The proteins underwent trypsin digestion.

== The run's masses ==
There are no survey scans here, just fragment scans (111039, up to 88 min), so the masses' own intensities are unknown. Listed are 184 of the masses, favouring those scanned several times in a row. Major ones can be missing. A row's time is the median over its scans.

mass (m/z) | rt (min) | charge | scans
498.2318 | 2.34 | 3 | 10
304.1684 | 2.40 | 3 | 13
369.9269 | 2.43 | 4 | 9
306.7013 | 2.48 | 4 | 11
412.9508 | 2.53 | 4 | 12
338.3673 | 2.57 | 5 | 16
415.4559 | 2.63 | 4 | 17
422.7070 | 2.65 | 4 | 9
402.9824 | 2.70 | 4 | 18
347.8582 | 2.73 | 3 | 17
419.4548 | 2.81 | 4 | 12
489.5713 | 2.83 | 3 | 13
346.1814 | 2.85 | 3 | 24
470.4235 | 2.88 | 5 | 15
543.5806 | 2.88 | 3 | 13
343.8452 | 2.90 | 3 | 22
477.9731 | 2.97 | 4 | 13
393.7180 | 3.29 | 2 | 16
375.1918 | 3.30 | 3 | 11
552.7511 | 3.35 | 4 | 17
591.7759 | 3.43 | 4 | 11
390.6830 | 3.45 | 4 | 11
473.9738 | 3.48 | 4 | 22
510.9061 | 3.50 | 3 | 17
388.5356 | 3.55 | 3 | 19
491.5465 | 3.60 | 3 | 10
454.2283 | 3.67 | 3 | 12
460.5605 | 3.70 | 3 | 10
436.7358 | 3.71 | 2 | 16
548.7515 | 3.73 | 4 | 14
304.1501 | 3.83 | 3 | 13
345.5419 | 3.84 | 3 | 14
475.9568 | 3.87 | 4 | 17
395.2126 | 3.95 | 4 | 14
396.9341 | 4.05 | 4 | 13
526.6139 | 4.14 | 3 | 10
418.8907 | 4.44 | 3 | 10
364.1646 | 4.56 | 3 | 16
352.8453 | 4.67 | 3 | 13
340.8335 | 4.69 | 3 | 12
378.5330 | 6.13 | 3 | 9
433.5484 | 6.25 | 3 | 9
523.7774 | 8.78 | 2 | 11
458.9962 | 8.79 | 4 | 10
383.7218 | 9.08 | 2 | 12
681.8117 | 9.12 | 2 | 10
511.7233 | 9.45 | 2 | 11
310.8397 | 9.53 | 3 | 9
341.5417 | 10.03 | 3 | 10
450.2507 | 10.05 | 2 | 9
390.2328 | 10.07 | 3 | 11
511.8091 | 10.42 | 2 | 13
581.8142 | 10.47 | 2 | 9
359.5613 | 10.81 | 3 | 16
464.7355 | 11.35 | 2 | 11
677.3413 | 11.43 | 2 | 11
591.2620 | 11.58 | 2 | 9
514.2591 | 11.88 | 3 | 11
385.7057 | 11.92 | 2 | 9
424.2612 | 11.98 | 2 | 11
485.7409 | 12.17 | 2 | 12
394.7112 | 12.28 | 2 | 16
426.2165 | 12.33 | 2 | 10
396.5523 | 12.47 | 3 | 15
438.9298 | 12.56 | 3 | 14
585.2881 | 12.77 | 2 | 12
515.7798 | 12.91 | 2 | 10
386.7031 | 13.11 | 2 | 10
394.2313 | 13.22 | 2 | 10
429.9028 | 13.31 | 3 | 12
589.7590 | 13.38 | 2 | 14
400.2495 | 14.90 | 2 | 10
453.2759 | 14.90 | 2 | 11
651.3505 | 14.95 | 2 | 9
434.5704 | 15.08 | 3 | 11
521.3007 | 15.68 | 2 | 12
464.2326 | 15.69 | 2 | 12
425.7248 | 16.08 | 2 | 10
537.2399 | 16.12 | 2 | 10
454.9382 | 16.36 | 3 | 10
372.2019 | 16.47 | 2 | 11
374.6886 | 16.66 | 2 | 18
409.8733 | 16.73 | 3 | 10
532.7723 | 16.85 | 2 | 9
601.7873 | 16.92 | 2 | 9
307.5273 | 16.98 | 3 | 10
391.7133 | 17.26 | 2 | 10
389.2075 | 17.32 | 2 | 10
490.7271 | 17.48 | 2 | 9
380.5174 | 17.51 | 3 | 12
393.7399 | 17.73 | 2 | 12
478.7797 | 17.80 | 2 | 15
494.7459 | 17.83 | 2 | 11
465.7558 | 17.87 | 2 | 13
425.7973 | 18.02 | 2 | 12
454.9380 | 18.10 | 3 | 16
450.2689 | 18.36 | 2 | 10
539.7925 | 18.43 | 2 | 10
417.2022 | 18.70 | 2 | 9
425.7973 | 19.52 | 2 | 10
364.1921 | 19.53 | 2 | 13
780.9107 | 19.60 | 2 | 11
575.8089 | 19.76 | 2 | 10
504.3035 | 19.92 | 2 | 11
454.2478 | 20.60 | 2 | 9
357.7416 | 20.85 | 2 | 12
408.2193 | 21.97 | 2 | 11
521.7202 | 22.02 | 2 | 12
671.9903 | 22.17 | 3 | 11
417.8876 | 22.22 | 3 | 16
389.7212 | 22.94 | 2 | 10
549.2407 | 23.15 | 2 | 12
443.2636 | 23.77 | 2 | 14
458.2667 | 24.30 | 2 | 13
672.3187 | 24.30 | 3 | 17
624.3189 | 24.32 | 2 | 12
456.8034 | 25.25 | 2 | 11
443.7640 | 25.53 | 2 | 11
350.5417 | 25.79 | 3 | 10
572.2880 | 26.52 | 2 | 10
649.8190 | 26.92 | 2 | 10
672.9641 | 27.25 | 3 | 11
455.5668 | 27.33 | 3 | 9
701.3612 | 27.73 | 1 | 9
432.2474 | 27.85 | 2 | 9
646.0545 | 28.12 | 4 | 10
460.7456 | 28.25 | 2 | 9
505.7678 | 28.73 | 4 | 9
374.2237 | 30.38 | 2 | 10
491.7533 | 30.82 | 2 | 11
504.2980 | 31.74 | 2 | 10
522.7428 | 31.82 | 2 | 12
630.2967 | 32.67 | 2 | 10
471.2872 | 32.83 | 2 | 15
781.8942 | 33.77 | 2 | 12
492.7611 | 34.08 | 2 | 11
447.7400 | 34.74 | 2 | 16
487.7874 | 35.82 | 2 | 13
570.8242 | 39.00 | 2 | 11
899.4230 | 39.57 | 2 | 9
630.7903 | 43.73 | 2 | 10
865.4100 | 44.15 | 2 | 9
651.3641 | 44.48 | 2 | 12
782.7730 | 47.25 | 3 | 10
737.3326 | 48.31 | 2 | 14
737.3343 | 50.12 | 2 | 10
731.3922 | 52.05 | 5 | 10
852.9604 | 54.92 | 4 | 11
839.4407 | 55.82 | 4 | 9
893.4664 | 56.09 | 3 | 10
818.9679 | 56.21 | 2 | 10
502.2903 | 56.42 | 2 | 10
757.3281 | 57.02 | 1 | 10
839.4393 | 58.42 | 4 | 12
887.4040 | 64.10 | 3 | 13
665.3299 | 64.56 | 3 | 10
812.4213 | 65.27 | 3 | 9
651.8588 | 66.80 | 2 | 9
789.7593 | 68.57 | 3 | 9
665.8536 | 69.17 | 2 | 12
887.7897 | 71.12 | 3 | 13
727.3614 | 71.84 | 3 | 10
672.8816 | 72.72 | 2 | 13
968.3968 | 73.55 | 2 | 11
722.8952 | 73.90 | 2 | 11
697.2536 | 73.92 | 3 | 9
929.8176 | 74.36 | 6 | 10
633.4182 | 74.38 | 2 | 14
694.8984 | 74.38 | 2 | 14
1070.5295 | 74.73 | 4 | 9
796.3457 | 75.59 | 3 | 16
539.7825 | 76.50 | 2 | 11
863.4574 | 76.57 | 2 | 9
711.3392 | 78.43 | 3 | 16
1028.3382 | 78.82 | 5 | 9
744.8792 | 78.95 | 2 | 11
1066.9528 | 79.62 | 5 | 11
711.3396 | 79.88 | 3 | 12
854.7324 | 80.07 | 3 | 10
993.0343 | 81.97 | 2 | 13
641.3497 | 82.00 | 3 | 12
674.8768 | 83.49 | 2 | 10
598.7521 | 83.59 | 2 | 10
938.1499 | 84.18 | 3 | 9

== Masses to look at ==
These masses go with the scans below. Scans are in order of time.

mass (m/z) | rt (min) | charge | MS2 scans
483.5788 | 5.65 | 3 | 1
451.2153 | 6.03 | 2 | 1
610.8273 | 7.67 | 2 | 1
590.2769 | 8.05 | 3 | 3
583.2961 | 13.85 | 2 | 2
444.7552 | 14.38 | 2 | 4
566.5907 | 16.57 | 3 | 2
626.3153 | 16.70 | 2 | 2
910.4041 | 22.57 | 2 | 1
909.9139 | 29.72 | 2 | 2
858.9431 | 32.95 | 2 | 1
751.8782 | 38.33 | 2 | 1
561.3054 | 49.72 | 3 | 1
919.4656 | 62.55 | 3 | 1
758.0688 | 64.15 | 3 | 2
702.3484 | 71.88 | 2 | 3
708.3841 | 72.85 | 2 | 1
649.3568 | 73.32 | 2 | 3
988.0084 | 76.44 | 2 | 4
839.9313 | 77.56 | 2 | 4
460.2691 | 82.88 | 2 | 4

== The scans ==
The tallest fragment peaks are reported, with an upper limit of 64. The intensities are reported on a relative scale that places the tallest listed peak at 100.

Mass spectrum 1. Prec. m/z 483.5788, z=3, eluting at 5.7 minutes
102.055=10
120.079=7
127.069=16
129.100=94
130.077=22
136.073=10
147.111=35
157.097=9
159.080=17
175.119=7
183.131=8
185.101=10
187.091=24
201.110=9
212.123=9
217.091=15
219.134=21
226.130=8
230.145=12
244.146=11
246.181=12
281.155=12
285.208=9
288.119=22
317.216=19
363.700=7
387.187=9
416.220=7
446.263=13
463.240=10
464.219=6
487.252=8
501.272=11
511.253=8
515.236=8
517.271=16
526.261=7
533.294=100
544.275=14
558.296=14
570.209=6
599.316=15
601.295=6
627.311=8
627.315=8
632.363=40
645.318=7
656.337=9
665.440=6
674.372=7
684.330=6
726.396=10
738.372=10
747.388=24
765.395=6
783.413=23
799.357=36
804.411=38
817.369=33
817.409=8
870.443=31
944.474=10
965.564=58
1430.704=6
Interpreted peaks: 102.06 is E immonium, 147.11 is y1, 246.18 is y2, 288.12 is SEA internal, 317.22 is y3, 387.19 is VSEA internal, 416.22 is b4, 446.26 is y4, 487.25 is b5, 526.26 is b6-H2O, 533.29 is y5, 544.28 is b6, 601.30 is y13-H2O²⁺, 627.31 is b7-H2O, 632.36 is y6, 645.32 is b7, 684.33 is b8-H2O, 747.39 is y7, 799.36 is b9-H2O, 804.41 is y8, 817.37 is b9, 944.47 is y10-H2O
Candidates, best first:
1. TKGEAGTGDVSEAVK | secure

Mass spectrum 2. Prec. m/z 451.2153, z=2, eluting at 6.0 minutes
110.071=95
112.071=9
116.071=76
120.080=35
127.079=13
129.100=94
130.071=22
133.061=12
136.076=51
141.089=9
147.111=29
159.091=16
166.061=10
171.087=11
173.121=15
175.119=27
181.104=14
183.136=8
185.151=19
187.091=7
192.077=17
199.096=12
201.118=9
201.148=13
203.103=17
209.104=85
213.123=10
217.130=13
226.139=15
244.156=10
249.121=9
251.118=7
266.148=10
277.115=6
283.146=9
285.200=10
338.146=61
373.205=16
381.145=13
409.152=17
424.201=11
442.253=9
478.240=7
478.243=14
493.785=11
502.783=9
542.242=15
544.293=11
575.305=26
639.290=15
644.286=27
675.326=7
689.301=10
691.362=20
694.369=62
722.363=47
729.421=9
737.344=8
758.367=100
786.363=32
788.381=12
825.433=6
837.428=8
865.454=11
Interpreted peaks: no assignments
Candidates, best first: unknown

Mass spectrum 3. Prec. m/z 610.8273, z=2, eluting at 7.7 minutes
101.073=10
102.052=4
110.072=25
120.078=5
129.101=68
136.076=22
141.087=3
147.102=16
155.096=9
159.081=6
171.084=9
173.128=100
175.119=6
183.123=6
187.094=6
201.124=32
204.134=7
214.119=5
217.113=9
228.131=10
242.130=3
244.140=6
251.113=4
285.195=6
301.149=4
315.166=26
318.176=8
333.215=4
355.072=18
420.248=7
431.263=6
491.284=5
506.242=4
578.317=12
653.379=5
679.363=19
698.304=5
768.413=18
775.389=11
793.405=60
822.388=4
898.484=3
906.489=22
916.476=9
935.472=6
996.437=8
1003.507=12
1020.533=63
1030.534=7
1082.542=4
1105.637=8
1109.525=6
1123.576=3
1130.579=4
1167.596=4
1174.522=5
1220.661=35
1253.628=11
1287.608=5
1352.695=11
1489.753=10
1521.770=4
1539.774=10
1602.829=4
Interpreted peaks: 129.10 is y1-H2O, 173.13 is a2, 201.12 is b2, 214.12 is VN internal, 315.17 is b3, 333.22 is y3, 420.25 is y4, 491.28 is y5, 578.32 is y6, 679.36 is y7, 775.39 is y8-H2O, 793.41 is y8, 906.49 is y9, 1003.51 is y10-NH3, 1020.53 is y10
Candidates, best first:
1. TVNINTSASSVK | secure
Apparently also in the isolation window: YKGEVSHDGSNLIINGK/3 at m/z 610.98, with 204.13 is y2, 318.18 is y3, 431.26 is y4, 1174.52 is b11, 1287.61 is b12, 1539.77 is y15

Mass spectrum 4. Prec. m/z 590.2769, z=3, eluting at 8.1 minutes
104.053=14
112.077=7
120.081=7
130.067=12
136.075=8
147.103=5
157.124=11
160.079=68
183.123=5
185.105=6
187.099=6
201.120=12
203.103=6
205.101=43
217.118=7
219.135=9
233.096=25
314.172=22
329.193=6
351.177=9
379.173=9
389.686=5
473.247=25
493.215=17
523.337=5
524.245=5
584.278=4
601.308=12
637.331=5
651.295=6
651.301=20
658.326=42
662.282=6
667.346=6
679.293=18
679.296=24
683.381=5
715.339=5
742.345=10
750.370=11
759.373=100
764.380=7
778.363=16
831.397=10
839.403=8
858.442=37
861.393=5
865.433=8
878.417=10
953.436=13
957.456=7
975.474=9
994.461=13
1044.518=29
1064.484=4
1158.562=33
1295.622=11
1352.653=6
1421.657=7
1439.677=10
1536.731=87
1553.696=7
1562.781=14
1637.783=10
Interpreted peaks: 104.05 is M immonium, 205.10 is a2, 233.10 is b2, 329.19 is y3, 379.17 is PSGH internal, 473.25 is y5, 493.22 is PSGHN internal, 584.28 is precursor-H2O³⁺, 601.31 is y6, 658.33 is y7, 679.30 is PSGHNW internal, 742.35 is y8-NH3, 759.37 is y8, 858.44 is y9, 1044.52 is y10, 1158.56 is y11, 1295.62 is y12, 1352.65 is y13, 1421.66 is y14-H2O, 1439.68 is y14, 1536.73 is y15, 1637.78 is y16
Candidates, best first:
1. MTPSGHNWVTGQGSGPR | secure

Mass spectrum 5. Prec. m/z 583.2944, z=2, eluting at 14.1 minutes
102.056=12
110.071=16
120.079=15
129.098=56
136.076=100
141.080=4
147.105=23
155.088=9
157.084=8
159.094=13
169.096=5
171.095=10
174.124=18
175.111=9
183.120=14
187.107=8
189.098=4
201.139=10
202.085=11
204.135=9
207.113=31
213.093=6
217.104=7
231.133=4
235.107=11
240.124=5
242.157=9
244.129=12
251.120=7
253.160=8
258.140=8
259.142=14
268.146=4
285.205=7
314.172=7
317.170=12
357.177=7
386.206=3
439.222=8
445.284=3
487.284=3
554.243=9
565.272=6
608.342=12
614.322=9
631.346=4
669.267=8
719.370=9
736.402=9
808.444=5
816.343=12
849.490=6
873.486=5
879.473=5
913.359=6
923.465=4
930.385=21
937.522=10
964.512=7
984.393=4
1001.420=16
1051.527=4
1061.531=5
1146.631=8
Interpreted peaks: 136.08 is Y immonium, 187.11 is y2-NH3, 202.09 is b2, 204.14 is y2, 357.18 is DLQ internal, 445.28 is y4, 608.34 is y5, 719.37 is y6-NH3, 736.40 is y6, 849.49 is y7, 964.51 is y8, 1051.53 is y9
Candidates, best first:
1. NSDLQYQLGK | secure

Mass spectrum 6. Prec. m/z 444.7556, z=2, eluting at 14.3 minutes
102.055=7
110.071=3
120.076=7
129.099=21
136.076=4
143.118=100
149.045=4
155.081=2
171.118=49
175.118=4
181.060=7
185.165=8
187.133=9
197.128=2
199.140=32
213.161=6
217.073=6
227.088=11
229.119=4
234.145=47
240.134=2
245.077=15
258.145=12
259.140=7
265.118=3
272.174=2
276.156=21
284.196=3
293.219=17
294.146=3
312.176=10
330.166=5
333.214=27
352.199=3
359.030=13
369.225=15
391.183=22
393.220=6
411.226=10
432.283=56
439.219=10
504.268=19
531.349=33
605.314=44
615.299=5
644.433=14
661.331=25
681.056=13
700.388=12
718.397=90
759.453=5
Interpreted peaks: 102.06 is a1, 234.15 is y2, 245.08 is b2, 330.17 is a3, 333.21 is y3, 432.28 is y4, 439.22 is b4-H2O, 531.35 is y5, 644.43 is y6, 759.45 is y7
Candidates, best first:
1. EDLVVVSK | secure
Apparently also in the isolation window: AVLTIDEK/2 at m/z 444.76, with 276.16 is y2, 284.20 is b3, 391.18 is y3, 504.27 is y4, 605.31 is y5, 718.40 is y6

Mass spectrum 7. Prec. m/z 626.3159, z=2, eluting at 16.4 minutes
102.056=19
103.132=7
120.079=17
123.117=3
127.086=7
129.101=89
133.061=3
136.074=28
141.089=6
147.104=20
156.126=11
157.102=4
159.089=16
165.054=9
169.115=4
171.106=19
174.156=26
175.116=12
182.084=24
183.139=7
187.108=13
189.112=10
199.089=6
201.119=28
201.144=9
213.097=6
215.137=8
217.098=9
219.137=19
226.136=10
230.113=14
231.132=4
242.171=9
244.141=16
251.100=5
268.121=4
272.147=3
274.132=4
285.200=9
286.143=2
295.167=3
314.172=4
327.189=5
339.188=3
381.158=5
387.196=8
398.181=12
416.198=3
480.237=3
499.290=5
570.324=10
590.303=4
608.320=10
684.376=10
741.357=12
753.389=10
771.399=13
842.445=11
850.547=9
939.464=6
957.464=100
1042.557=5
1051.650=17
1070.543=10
Interpreted peaks: 102.06 is E immonium, 136.07 is Y immonium, 182.08 is y1, 295.17 is y2, 314.17 is b7²⁺, 499.29 is b5, 570.32 is b6, 684.38 is b8, 753.39 is b9-H2O, 771.40 is b9, 842.45 is b10, 939.46 is b11-H2O, 957.46 is b11, 1042.56 is a12, 1070.54 is b12
Candidates, best first:
1. KGIEAAGGSADIY | secure

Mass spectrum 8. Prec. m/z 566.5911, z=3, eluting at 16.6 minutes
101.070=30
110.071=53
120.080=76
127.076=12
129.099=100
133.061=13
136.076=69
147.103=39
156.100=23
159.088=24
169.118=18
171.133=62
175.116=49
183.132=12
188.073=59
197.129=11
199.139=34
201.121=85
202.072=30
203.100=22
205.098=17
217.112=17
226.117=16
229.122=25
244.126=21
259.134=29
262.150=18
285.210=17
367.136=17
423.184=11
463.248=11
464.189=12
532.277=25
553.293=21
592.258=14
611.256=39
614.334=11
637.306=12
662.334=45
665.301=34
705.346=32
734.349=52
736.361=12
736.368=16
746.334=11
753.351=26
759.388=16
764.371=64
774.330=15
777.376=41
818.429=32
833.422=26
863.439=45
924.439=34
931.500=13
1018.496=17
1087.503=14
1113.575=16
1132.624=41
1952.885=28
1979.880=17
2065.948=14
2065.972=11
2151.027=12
Interpreted peaks: 110.07 is H immonium, 120.08 is F immonium, 136.08 is Y immonium, 175.12 is y1, 367.14 is b3, 464.19 is b4, 611.26 is b5, 662.33 is y5, 774.33 is b6, 777.38 is y6, 924.44 is y7, 1087.50 is y8
Candidates, best first:
1. HNDPFYFDEETKR | secure

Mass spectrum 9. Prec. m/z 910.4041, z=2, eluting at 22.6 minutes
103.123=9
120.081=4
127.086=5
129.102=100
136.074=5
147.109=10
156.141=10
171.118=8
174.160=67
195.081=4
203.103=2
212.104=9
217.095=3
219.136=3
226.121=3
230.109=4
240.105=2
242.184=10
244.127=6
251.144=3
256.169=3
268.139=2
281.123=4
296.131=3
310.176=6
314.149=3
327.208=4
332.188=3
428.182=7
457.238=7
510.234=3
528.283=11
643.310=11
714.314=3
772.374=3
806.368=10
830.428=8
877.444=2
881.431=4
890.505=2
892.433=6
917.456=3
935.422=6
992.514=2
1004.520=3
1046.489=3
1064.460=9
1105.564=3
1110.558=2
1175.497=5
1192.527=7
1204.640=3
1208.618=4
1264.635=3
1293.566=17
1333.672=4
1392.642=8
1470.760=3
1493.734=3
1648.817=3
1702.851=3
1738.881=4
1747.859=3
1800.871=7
Interpreted peaks: 120.08 is F immonium, 129.10 is y1-H2O, 136.07 is Y immonium, 212.10 is b2, 281.12 is b3-H2O, 310.18 is y2, 428.18 is b4, 457.24 is y3, 528.28 is y4, 643.31 is y5, 806.37 is y6, 935.42 is y7, 1064.46 is y8, 1175.50 is y9-NH3, 1192.53 is y9, 1293.57 is y10, 1392.64 is y11
Candidates, best first:
1. NPSEVTQEEYN[Deamidated]AFYK | secure

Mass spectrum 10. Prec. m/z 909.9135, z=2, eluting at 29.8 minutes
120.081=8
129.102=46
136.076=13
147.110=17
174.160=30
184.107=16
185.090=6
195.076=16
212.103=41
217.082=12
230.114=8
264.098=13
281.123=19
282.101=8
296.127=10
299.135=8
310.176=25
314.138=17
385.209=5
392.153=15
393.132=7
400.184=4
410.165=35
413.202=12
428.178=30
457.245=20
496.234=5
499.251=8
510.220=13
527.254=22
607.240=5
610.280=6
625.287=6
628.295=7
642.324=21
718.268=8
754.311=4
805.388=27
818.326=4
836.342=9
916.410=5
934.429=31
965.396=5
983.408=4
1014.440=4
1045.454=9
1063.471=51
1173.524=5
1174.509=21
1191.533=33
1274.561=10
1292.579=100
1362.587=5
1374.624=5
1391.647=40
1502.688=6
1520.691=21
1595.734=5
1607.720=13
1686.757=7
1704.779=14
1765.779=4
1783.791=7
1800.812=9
Compared with scan 9, this peptide measures about 0.98 Da lighter. Shared peaks include that scan's b2, b4, y2 and y3. Shifted by that mass: that scan's y5 to 642.32, y6 to 805.39, y7 to 934.43, y8 to 1063.47, y9 to 1191.53.
Interpreted peaks: 120.08 is F immonium, 129.10 is y1-H2O, 136.08 is Y immonium, 147.11 is y1, 184.11 is a2, 185.09 is PS internal, 195.08 is b2-NH3, 212.10 is b2, 217.08 is SE internal, 230.11 is TQ internal, 281.12 is b3-H2O, 299.14 is b3, 310.18 is y2, 400.18 is a4, 410.17 is b4-H2O, 413.20 is PSEV internal, 428.18 is b4, 457.25 is y3, 510.22 is b5-NH3, 610.28 is b6-H2O, 628.30 is b6, 642.32 is y5, 805.39 is y6, 934.43 is y7, 1014.44 is b9, 1045.45 is y8-H2O, 1063.47 is y8, 1173.52 is y9-H2O, 1174.51 is y9-NH3, 1191.53 is y9, 1274.56 is y10-H2O, 1292.58 is y10, 1362.59 is b12, 1374.62 is y11-NH3, 1391.65 is y11, 1502.69 is y12-H2O, 1520.69 is y12, 1607.72 is y13, 1686.76 is y14-H2O, 1704.78 is y14
Candidates, best first:
1. NPSEVTQEEYNAFYK | secure

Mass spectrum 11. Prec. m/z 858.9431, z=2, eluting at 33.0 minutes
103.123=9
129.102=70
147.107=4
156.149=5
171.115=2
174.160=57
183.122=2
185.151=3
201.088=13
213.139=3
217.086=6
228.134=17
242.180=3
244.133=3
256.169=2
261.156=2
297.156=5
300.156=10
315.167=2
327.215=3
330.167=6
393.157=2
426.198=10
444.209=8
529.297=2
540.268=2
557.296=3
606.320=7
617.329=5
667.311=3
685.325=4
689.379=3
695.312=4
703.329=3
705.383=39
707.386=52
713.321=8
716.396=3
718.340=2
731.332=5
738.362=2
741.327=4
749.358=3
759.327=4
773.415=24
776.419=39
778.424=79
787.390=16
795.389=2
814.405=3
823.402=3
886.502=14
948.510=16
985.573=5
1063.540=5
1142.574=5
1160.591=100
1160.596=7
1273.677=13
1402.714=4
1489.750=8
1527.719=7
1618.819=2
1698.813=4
Interpreted peaks: 228.13 is b2, 297.16 is b3-H2O, 315.17 is b3, 330.17 is LSE internal, 426.20 is b4-H2O, 444.21 is b4, 529.30 is a5, 540.27 is b5-NH3, 557.30 is b5, 606.32 is y6, 705.38 is y7, 948.51 is y10, 1063.54 is y11, 1142.57 is y12-H2O, 1160.59 is y12, 1273.68 is y13, 1402.71 is y14, 1489.75 is y15
Candidates, best first:
1. NLSELPDGSVVGTSSVR | secure

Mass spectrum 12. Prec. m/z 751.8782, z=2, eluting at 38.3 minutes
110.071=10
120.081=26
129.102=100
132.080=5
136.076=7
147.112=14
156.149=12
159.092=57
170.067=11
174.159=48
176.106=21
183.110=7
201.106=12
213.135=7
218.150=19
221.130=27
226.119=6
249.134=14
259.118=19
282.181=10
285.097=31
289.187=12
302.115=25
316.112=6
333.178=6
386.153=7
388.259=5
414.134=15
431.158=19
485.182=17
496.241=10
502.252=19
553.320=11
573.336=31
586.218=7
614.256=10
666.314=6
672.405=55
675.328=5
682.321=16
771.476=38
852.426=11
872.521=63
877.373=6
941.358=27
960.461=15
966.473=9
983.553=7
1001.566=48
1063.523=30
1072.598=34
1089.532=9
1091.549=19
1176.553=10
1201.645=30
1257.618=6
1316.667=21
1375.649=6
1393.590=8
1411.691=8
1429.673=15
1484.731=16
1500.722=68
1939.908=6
Interpreted peaks: 129.10 is y1-H2O, 147.11 is y1, 159.09 is W immonium, 218.15 is y2, 289.19 is y3, 302.12 is b2, 316.11 is DEA internal, 388.26 is y4, 431.16 is b3, 573.34 is y6, 672.41 is y7, 771.48 is y8, 872.52 is y9, 983.55 is y10-H2O, 1001.57 is y10, 1072.60 is y11, 1201.65 is y12, 1316.67 is y13
Candidates, best first:
1. WDEAETVVANVAAK | secure

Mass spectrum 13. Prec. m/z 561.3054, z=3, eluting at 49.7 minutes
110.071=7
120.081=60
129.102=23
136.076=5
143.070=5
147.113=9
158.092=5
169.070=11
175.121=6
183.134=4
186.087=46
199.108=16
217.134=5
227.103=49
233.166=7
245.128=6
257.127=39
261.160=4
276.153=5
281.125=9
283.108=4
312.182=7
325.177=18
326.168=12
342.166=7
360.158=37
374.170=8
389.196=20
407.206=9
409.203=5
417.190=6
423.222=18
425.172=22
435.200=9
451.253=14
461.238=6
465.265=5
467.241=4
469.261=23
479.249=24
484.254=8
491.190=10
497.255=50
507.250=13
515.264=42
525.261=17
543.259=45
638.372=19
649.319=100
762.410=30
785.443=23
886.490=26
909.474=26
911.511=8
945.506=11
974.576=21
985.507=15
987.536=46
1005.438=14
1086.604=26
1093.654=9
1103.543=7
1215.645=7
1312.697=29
Interpreted peaks: 110.07 is H immonium, 120.08 is F immonium, 158.09 is a2, 175.12 is y1, 186.09 is b2, 257.13 is b3, 312.18 is y2, 638.37 is y5, 785.44 is y6, 886.49 is y7, 987.54 is y8, 1086.60 is y9, 1215.65 is y10, 1312.70 is y11
Candidates, best first:
1. ANALPEVTTFLVNHR | secure

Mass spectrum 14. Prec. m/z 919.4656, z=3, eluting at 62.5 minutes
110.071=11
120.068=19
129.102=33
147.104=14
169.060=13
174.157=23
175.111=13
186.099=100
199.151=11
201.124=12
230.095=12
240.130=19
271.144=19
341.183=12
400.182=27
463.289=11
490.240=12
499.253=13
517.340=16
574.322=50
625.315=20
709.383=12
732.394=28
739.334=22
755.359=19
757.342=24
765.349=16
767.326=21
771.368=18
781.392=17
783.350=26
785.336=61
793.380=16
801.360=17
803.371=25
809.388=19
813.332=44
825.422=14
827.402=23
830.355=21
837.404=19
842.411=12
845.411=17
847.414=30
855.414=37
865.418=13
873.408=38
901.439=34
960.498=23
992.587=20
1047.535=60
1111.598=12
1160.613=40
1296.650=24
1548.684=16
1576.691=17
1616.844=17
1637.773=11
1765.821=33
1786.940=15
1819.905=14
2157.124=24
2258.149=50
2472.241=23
Interpreted peaks: 129.10 is y1-H2O, 169.06 is b2-NH3, 341.18 is PN[Deamidated]K internal, 400.18 is b4, 499.25 is b5, 574.32 is y5, 732.39 is y7, 842.41 is b8, 847.41 is y8, 960.50 is y9, 1047.54 is y10, 1160.61 is y11, 1296.65 is b25-H2O²⁺, 1616.84 is y15, 1786.94 is y17, 2157.12 is y20, 2258.15 is y21, 2472.24 is y23
Candidates, best first:
1. ANVDVTNQQAVDDLLLSLDGTPN[Deamidated]KSK | probable

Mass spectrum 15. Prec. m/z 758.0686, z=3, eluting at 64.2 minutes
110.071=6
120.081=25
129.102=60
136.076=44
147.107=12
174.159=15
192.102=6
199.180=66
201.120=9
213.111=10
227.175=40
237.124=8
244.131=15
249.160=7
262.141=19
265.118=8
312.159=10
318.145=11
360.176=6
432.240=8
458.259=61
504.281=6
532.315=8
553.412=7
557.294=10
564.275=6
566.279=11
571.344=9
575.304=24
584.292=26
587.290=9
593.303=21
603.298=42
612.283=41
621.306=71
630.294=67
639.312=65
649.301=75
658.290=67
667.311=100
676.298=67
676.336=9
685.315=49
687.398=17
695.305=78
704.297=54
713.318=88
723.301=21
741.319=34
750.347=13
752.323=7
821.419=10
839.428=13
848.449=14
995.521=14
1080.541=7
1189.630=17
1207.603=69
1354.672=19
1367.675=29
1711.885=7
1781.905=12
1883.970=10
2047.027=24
Interpreted peaks: 120.08 is F immonium, 129.10 is y1-H2O, 136.08 is Y immonium, 199.18 is a2, 227.18 is b2, 244.13 is y2-H2O, 262.14 is y2, 458.26 is y4, 504.28 is LDKF internal, 571.34 is y5, 750.35 is PDFYNL internal, 848.45 is y7, 995.52 is y8, 1207.60 is y10, 1354.67 is y11, 1781.91 is y15
Candidates, best first:
1. ILYTALDKFPDFYNLPVDK | secure

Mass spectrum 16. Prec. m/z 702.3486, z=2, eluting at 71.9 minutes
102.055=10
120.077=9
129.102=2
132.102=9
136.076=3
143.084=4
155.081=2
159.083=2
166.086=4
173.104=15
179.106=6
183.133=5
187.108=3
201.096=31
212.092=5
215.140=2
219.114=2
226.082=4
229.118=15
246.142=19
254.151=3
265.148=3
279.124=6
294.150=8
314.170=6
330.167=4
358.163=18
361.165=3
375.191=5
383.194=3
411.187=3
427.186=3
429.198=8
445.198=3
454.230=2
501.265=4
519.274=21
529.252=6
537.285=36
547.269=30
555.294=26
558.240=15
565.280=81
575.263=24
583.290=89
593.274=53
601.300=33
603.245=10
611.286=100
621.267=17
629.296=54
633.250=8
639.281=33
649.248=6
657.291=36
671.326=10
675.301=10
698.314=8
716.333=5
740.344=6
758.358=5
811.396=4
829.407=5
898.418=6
Interpreted peaks: 102.06 is E immonium, 132.10 is y1, 229.12 is y2-NH3, 246.14 is y2, 314.17 is b3, 358.16 is y3-NH3, 375.19 is y3, 411.19 is b4-H2O, 429.20 is b4, 558.24 is b5, 671.33 is b6, 740.34 is b7-H2O, 758.36 is b7, 898.42 is b9-H2O
Candidates, best first:
1. AELDEISASLENL | probable

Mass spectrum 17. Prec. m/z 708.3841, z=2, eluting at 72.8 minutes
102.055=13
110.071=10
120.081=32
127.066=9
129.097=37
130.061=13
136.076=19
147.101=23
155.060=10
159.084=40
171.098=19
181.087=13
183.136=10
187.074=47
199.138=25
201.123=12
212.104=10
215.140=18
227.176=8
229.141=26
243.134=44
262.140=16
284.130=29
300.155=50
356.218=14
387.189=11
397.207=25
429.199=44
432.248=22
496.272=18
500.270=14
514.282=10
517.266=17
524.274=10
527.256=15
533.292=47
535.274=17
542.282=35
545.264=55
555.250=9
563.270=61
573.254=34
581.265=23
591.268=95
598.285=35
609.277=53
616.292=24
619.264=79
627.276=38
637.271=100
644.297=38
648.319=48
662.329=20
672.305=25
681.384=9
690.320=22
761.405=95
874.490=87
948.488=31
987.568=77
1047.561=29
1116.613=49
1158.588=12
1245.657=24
Interpreted peaks: 102.06 is E immonium, 187.07 is b2, 262.14 is y2, 300.16 is b3, 356.22 is LEL internal, 387.19 is LDTG internal, 429.20 is b4, 432.25 is y4, 524.27 is b5-H2O, 533.29 is y5, 542.28 is b5, 648.32 is y6, 761.41 is y7, 874.49 is y8, 987.57 is y9, 1116.61 is y10
Candidates, best first:
1. DALELILDTGIDK | secure

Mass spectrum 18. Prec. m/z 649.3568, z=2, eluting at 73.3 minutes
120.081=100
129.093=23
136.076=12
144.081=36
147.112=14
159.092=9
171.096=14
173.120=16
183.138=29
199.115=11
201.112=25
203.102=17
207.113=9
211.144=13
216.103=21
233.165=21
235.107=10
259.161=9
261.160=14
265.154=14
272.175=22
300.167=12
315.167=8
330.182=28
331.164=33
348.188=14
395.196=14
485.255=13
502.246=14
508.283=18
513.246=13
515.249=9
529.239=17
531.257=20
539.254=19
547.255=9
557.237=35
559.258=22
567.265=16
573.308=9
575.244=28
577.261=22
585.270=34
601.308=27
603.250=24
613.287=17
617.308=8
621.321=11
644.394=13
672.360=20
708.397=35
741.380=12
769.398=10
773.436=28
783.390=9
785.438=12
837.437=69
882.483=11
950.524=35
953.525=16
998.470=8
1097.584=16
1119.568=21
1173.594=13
Interpreted peaks: 120.08 is F immonium, 147.11 is y1, 330.18 is b3-H2O, 348.19 is b3, 395.20 is y3, 508.28 is y4, 644.39 is y6-CH4SO, 708.40 is y6, 773.44 is y7-CH4SO, 837.44 is y7, 950.52 is y8, 1097.58 is y9
Candidates, best first:
1. LSFLESLLM[Oxidation]TK | secure

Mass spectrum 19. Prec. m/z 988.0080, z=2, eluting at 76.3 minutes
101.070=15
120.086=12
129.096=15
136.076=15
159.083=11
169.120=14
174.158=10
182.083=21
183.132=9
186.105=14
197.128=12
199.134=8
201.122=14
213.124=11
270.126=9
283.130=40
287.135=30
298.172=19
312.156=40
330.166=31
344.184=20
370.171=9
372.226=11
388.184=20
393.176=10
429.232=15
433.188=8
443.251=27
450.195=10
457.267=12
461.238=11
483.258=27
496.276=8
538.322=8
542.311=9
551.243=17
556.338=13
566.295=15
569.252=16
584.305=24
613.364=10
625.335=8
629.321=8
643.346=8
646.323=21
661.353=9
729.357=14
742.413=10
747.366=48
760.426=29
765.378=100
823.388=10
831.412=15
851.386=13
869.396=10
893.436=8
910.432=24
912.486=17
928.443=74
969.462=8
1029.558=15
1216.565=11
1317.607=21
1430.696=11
Interpreted peaks: 101.07 is Q immonium, 136.08 is Y immonium, 182.08 is y1, 197.13 is PV internal, 201.12 is b2, 283.13 is y2, 287.14 is TGQ internal, 312.16 is b3-H2O, 330.17 is b3, 344.18 is TEL internal, 388.18 is TGQT internal, 393.18 is y3-H2O, 443.25 is b4, 450.20 is y4-H2O, 457.27 is TELL internal, 461.24 is TVYP internal, 483.26 is PVTGQ internal, 538.32 is b5-H2O, 551.24 is y5-H2O, 556.34 is b5, 569.25 is y5, 584.31 is PVTGQT internal, 613.36 is b6, 742.41 is b7-H2O, 747.37 is y7-H2O, 760.43 is b7, 765.38 is y7, 910.43 is y8-H2O, 928.44 is y8, 1029.56 is b10-H2O
Candidates, best first:
1. VTELLGFSTVYPVTGQTY | secure

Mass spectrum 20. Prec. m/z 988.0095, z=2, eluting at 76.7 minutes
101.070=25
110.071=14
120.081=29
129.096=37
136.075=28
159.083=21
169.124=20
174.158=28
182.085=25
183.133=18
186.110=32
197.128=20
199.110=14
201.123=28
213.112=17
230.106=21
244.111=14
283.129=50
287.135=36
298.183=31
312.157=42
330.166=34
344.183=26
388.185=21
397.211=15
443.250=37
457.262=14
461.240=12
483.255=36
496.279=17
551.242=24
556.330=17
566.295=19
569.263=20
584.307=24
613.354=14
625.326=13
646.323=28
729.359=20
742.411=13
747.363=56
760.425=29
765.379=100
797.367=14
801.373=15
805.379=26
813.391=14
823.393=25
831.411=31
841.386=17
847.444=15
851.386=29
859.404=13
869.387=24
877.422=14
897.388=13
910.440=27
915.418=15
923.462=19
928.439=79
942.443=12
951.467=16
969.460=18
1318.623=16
The same precursor as scan 19 and at about the same time. Recurring here: that scan's b4, b5, b6, b7, y2, y5, y7 and y8.
Interpreted peaks: 101.07 is Q immonium, 120.08 is F immonium, 136.08 is Y immonium, 197.13 is PV internal, 201.12 is b2, 283.13 is y2, 287.14 is TGQ internal, 312.16 is b3-H2O, 330.17 is b3, 344.18 is TEL internal, 388.19 is TGQT internal, 443.25 is b4, 461.24 is TVYP internal, 483.26 is PVTGQ internal, 551.24 is y5-H2O, 556.33 is b5, 569.26 is y5, 584.31 is PVTGQT internal, 613.35 is b6, 742.41 is b7-H2O, 747.36 is y7-H2O, 760.43 is b7, 765.38 is y7, 847.44 is b8, 910.44 is y8-H2O, 928.44 is y8
Candidates, best first:
1. VTELLGFSTVYPVTGQTY | secure

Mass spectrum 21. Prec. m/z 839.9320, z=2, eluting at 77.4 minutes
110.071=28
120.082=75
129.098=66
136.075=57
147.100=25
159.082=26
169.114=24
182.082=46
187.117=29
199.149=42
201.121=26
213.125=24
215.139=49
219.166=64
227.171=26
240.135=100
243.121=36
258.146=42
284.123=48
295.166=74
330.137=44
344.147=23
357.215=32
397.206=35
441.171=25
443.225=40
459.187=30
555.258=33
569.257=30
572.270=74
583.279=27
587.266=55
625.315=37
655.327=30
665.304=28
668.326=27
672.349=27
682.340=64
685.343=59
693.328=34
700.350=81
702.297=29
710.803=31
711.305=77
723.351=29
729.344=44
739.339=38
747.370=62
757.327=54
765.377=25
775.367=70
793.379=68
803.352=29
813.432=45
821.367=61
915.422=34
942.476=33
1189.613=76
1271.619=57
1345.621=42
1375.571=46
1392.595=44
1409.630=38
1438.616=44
Interpreted peaks: 136.08 is Y immonium, 182.08 is y1, 240.14 is b3-H2O, 258.15 is b3, 295.17 is y2, 344.15 is DDI internal, 357.22 is b4, 443.23 is SNQI internal, 459.19 is ESNQ internal, 569.26 is b6-H2O, 587.27 is b6, 682.34 is b7-H2O, 700.35 is b7, 813.43 is b8, 942.48 is b9, 1189.61 is y10-H2O, 1271.62 is b12
Candidates, best first:
1. ASVVDDIIESNQILY | secure

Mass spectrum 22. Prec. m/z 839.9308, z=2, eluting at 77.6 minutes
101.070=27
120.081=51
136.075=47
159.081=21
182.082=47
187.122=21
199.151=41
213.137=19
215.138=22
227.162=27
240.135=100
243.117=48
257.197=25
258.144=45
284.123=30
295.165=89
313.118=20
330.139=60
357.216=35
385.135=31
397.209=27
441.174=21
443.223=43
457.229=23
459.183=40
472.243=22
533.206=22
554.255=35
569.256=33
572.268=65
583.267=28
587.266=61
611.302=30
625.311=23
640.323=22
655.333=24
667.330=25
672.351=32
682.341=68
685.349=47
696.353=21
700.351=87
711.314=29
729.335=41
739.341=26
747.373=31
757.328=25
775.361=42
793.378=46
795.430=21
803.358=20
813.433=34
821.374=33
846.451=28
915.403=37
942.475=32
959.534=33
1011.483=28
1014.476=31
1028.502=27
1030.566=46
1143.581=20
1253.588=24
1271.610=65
Same precursor as scan 21 and at about the same time. Recurring here: that scan's b4, b6, b7, b8, b9, b12, y1 and y2.
Interpreted peaks: 101.07 is Q immonium, 136.08 is Y immonium, 182.08 is y1, 240.14 is b3-H2O, 258.14 is b3, 295.17 is y2, 330.14 is SNQ internal, 357.22 is b4, 443.22 is SNQI internal, 457.23 is DDII internal, 459.18 is ESNQ internal, 472.24 is b5, 569.26 is b6-H2O, 587.27 is b6, 672.35 is a7, 682.34 is b7-H2O, 700.35 is b7, 795.43 is b8-H2O, 813.43 is b8, 942.48 is b9, 1253.59 is b12-H2O, 1271.61 is b12
Candidates, best first:
1. ASVVDDIIESNQILY | secure

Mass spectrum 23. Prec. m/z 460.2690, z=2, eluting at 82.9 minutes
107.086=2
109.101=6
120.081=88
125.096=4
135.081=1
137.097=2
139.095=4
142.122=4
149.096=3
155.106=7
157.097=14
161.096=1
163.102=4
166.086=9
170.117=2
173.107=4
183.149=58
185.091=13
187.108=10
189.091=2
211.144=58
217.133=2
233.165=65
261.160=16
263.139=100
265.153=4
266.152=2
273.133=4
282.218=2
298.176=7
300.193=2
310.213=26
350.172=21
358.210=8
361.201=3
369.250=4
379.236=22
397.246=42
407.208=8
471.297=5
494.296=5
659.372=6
Interpreted peaks: 120.08 is F immonium, 157.10 is SP-CO internal, 166.09 is y1, 183.15 is LP-CO internal, 185.09 is SP internal, 187.11 is VS internal, 211.14 is LP internal, 233.17 is a2, 261.16 is b2, 263.14 is y2, 300.19 is IVS internal, 310.21 is PIV internal, 350.17 is y3, 358.21 is b3, 397.25 is PIVS internal, 471.30 is b4, 494.30 is PIVSP internal, 659.37 is y6
Candidates, best first:
1. FLPIVSPF | secure

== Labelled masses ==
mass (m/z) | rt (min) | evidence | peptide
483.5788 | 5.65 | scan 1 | TKGEAGTGDVSEAVK
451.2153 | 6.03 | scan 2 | unknown
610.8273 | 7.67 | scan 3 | TVNINTSASSVK
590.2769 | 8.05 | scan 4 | MTPSGHNWVTGQGSGPR
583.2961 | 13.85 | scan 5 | NSDLQYQLGK
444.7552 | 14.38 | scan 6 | EDLVVVSK
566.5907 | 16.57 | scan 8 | HNDPFYFDEETKR
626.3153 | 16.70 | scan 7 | KGIEAAGGSADIY
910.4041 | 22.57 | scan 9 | NPSEVTQEEYN[Deamidated]AFYK
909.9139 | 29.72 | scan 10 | NPSEVTQEEYNAFYK
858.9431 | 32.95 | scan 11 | NLSELPDGSVVGTSSVR
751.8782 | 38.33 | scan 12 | WDEAETVVANVAAK
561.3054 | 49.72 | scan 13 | ANALPEVTTFLVNHR
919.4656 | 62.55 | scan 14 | ANVDVTNQQAVDDLLLSLDGTPN[Deamidated]KSK
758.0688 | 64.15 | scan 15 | ILYTALDKFPDFYNLPVDK
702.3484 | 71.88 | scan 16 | AELDEISASLENL
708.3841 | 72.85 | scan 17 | DALELILDTGIDK
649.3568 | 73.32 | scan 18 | LSFLESLLM[Oxidation]TK
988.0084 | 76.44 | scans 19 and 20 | VTELLGFSTVYPVTGQTY
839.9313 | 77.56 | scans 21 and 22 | ASVVDDIIESNQILY
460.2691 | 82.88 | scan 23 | FLPIVSPF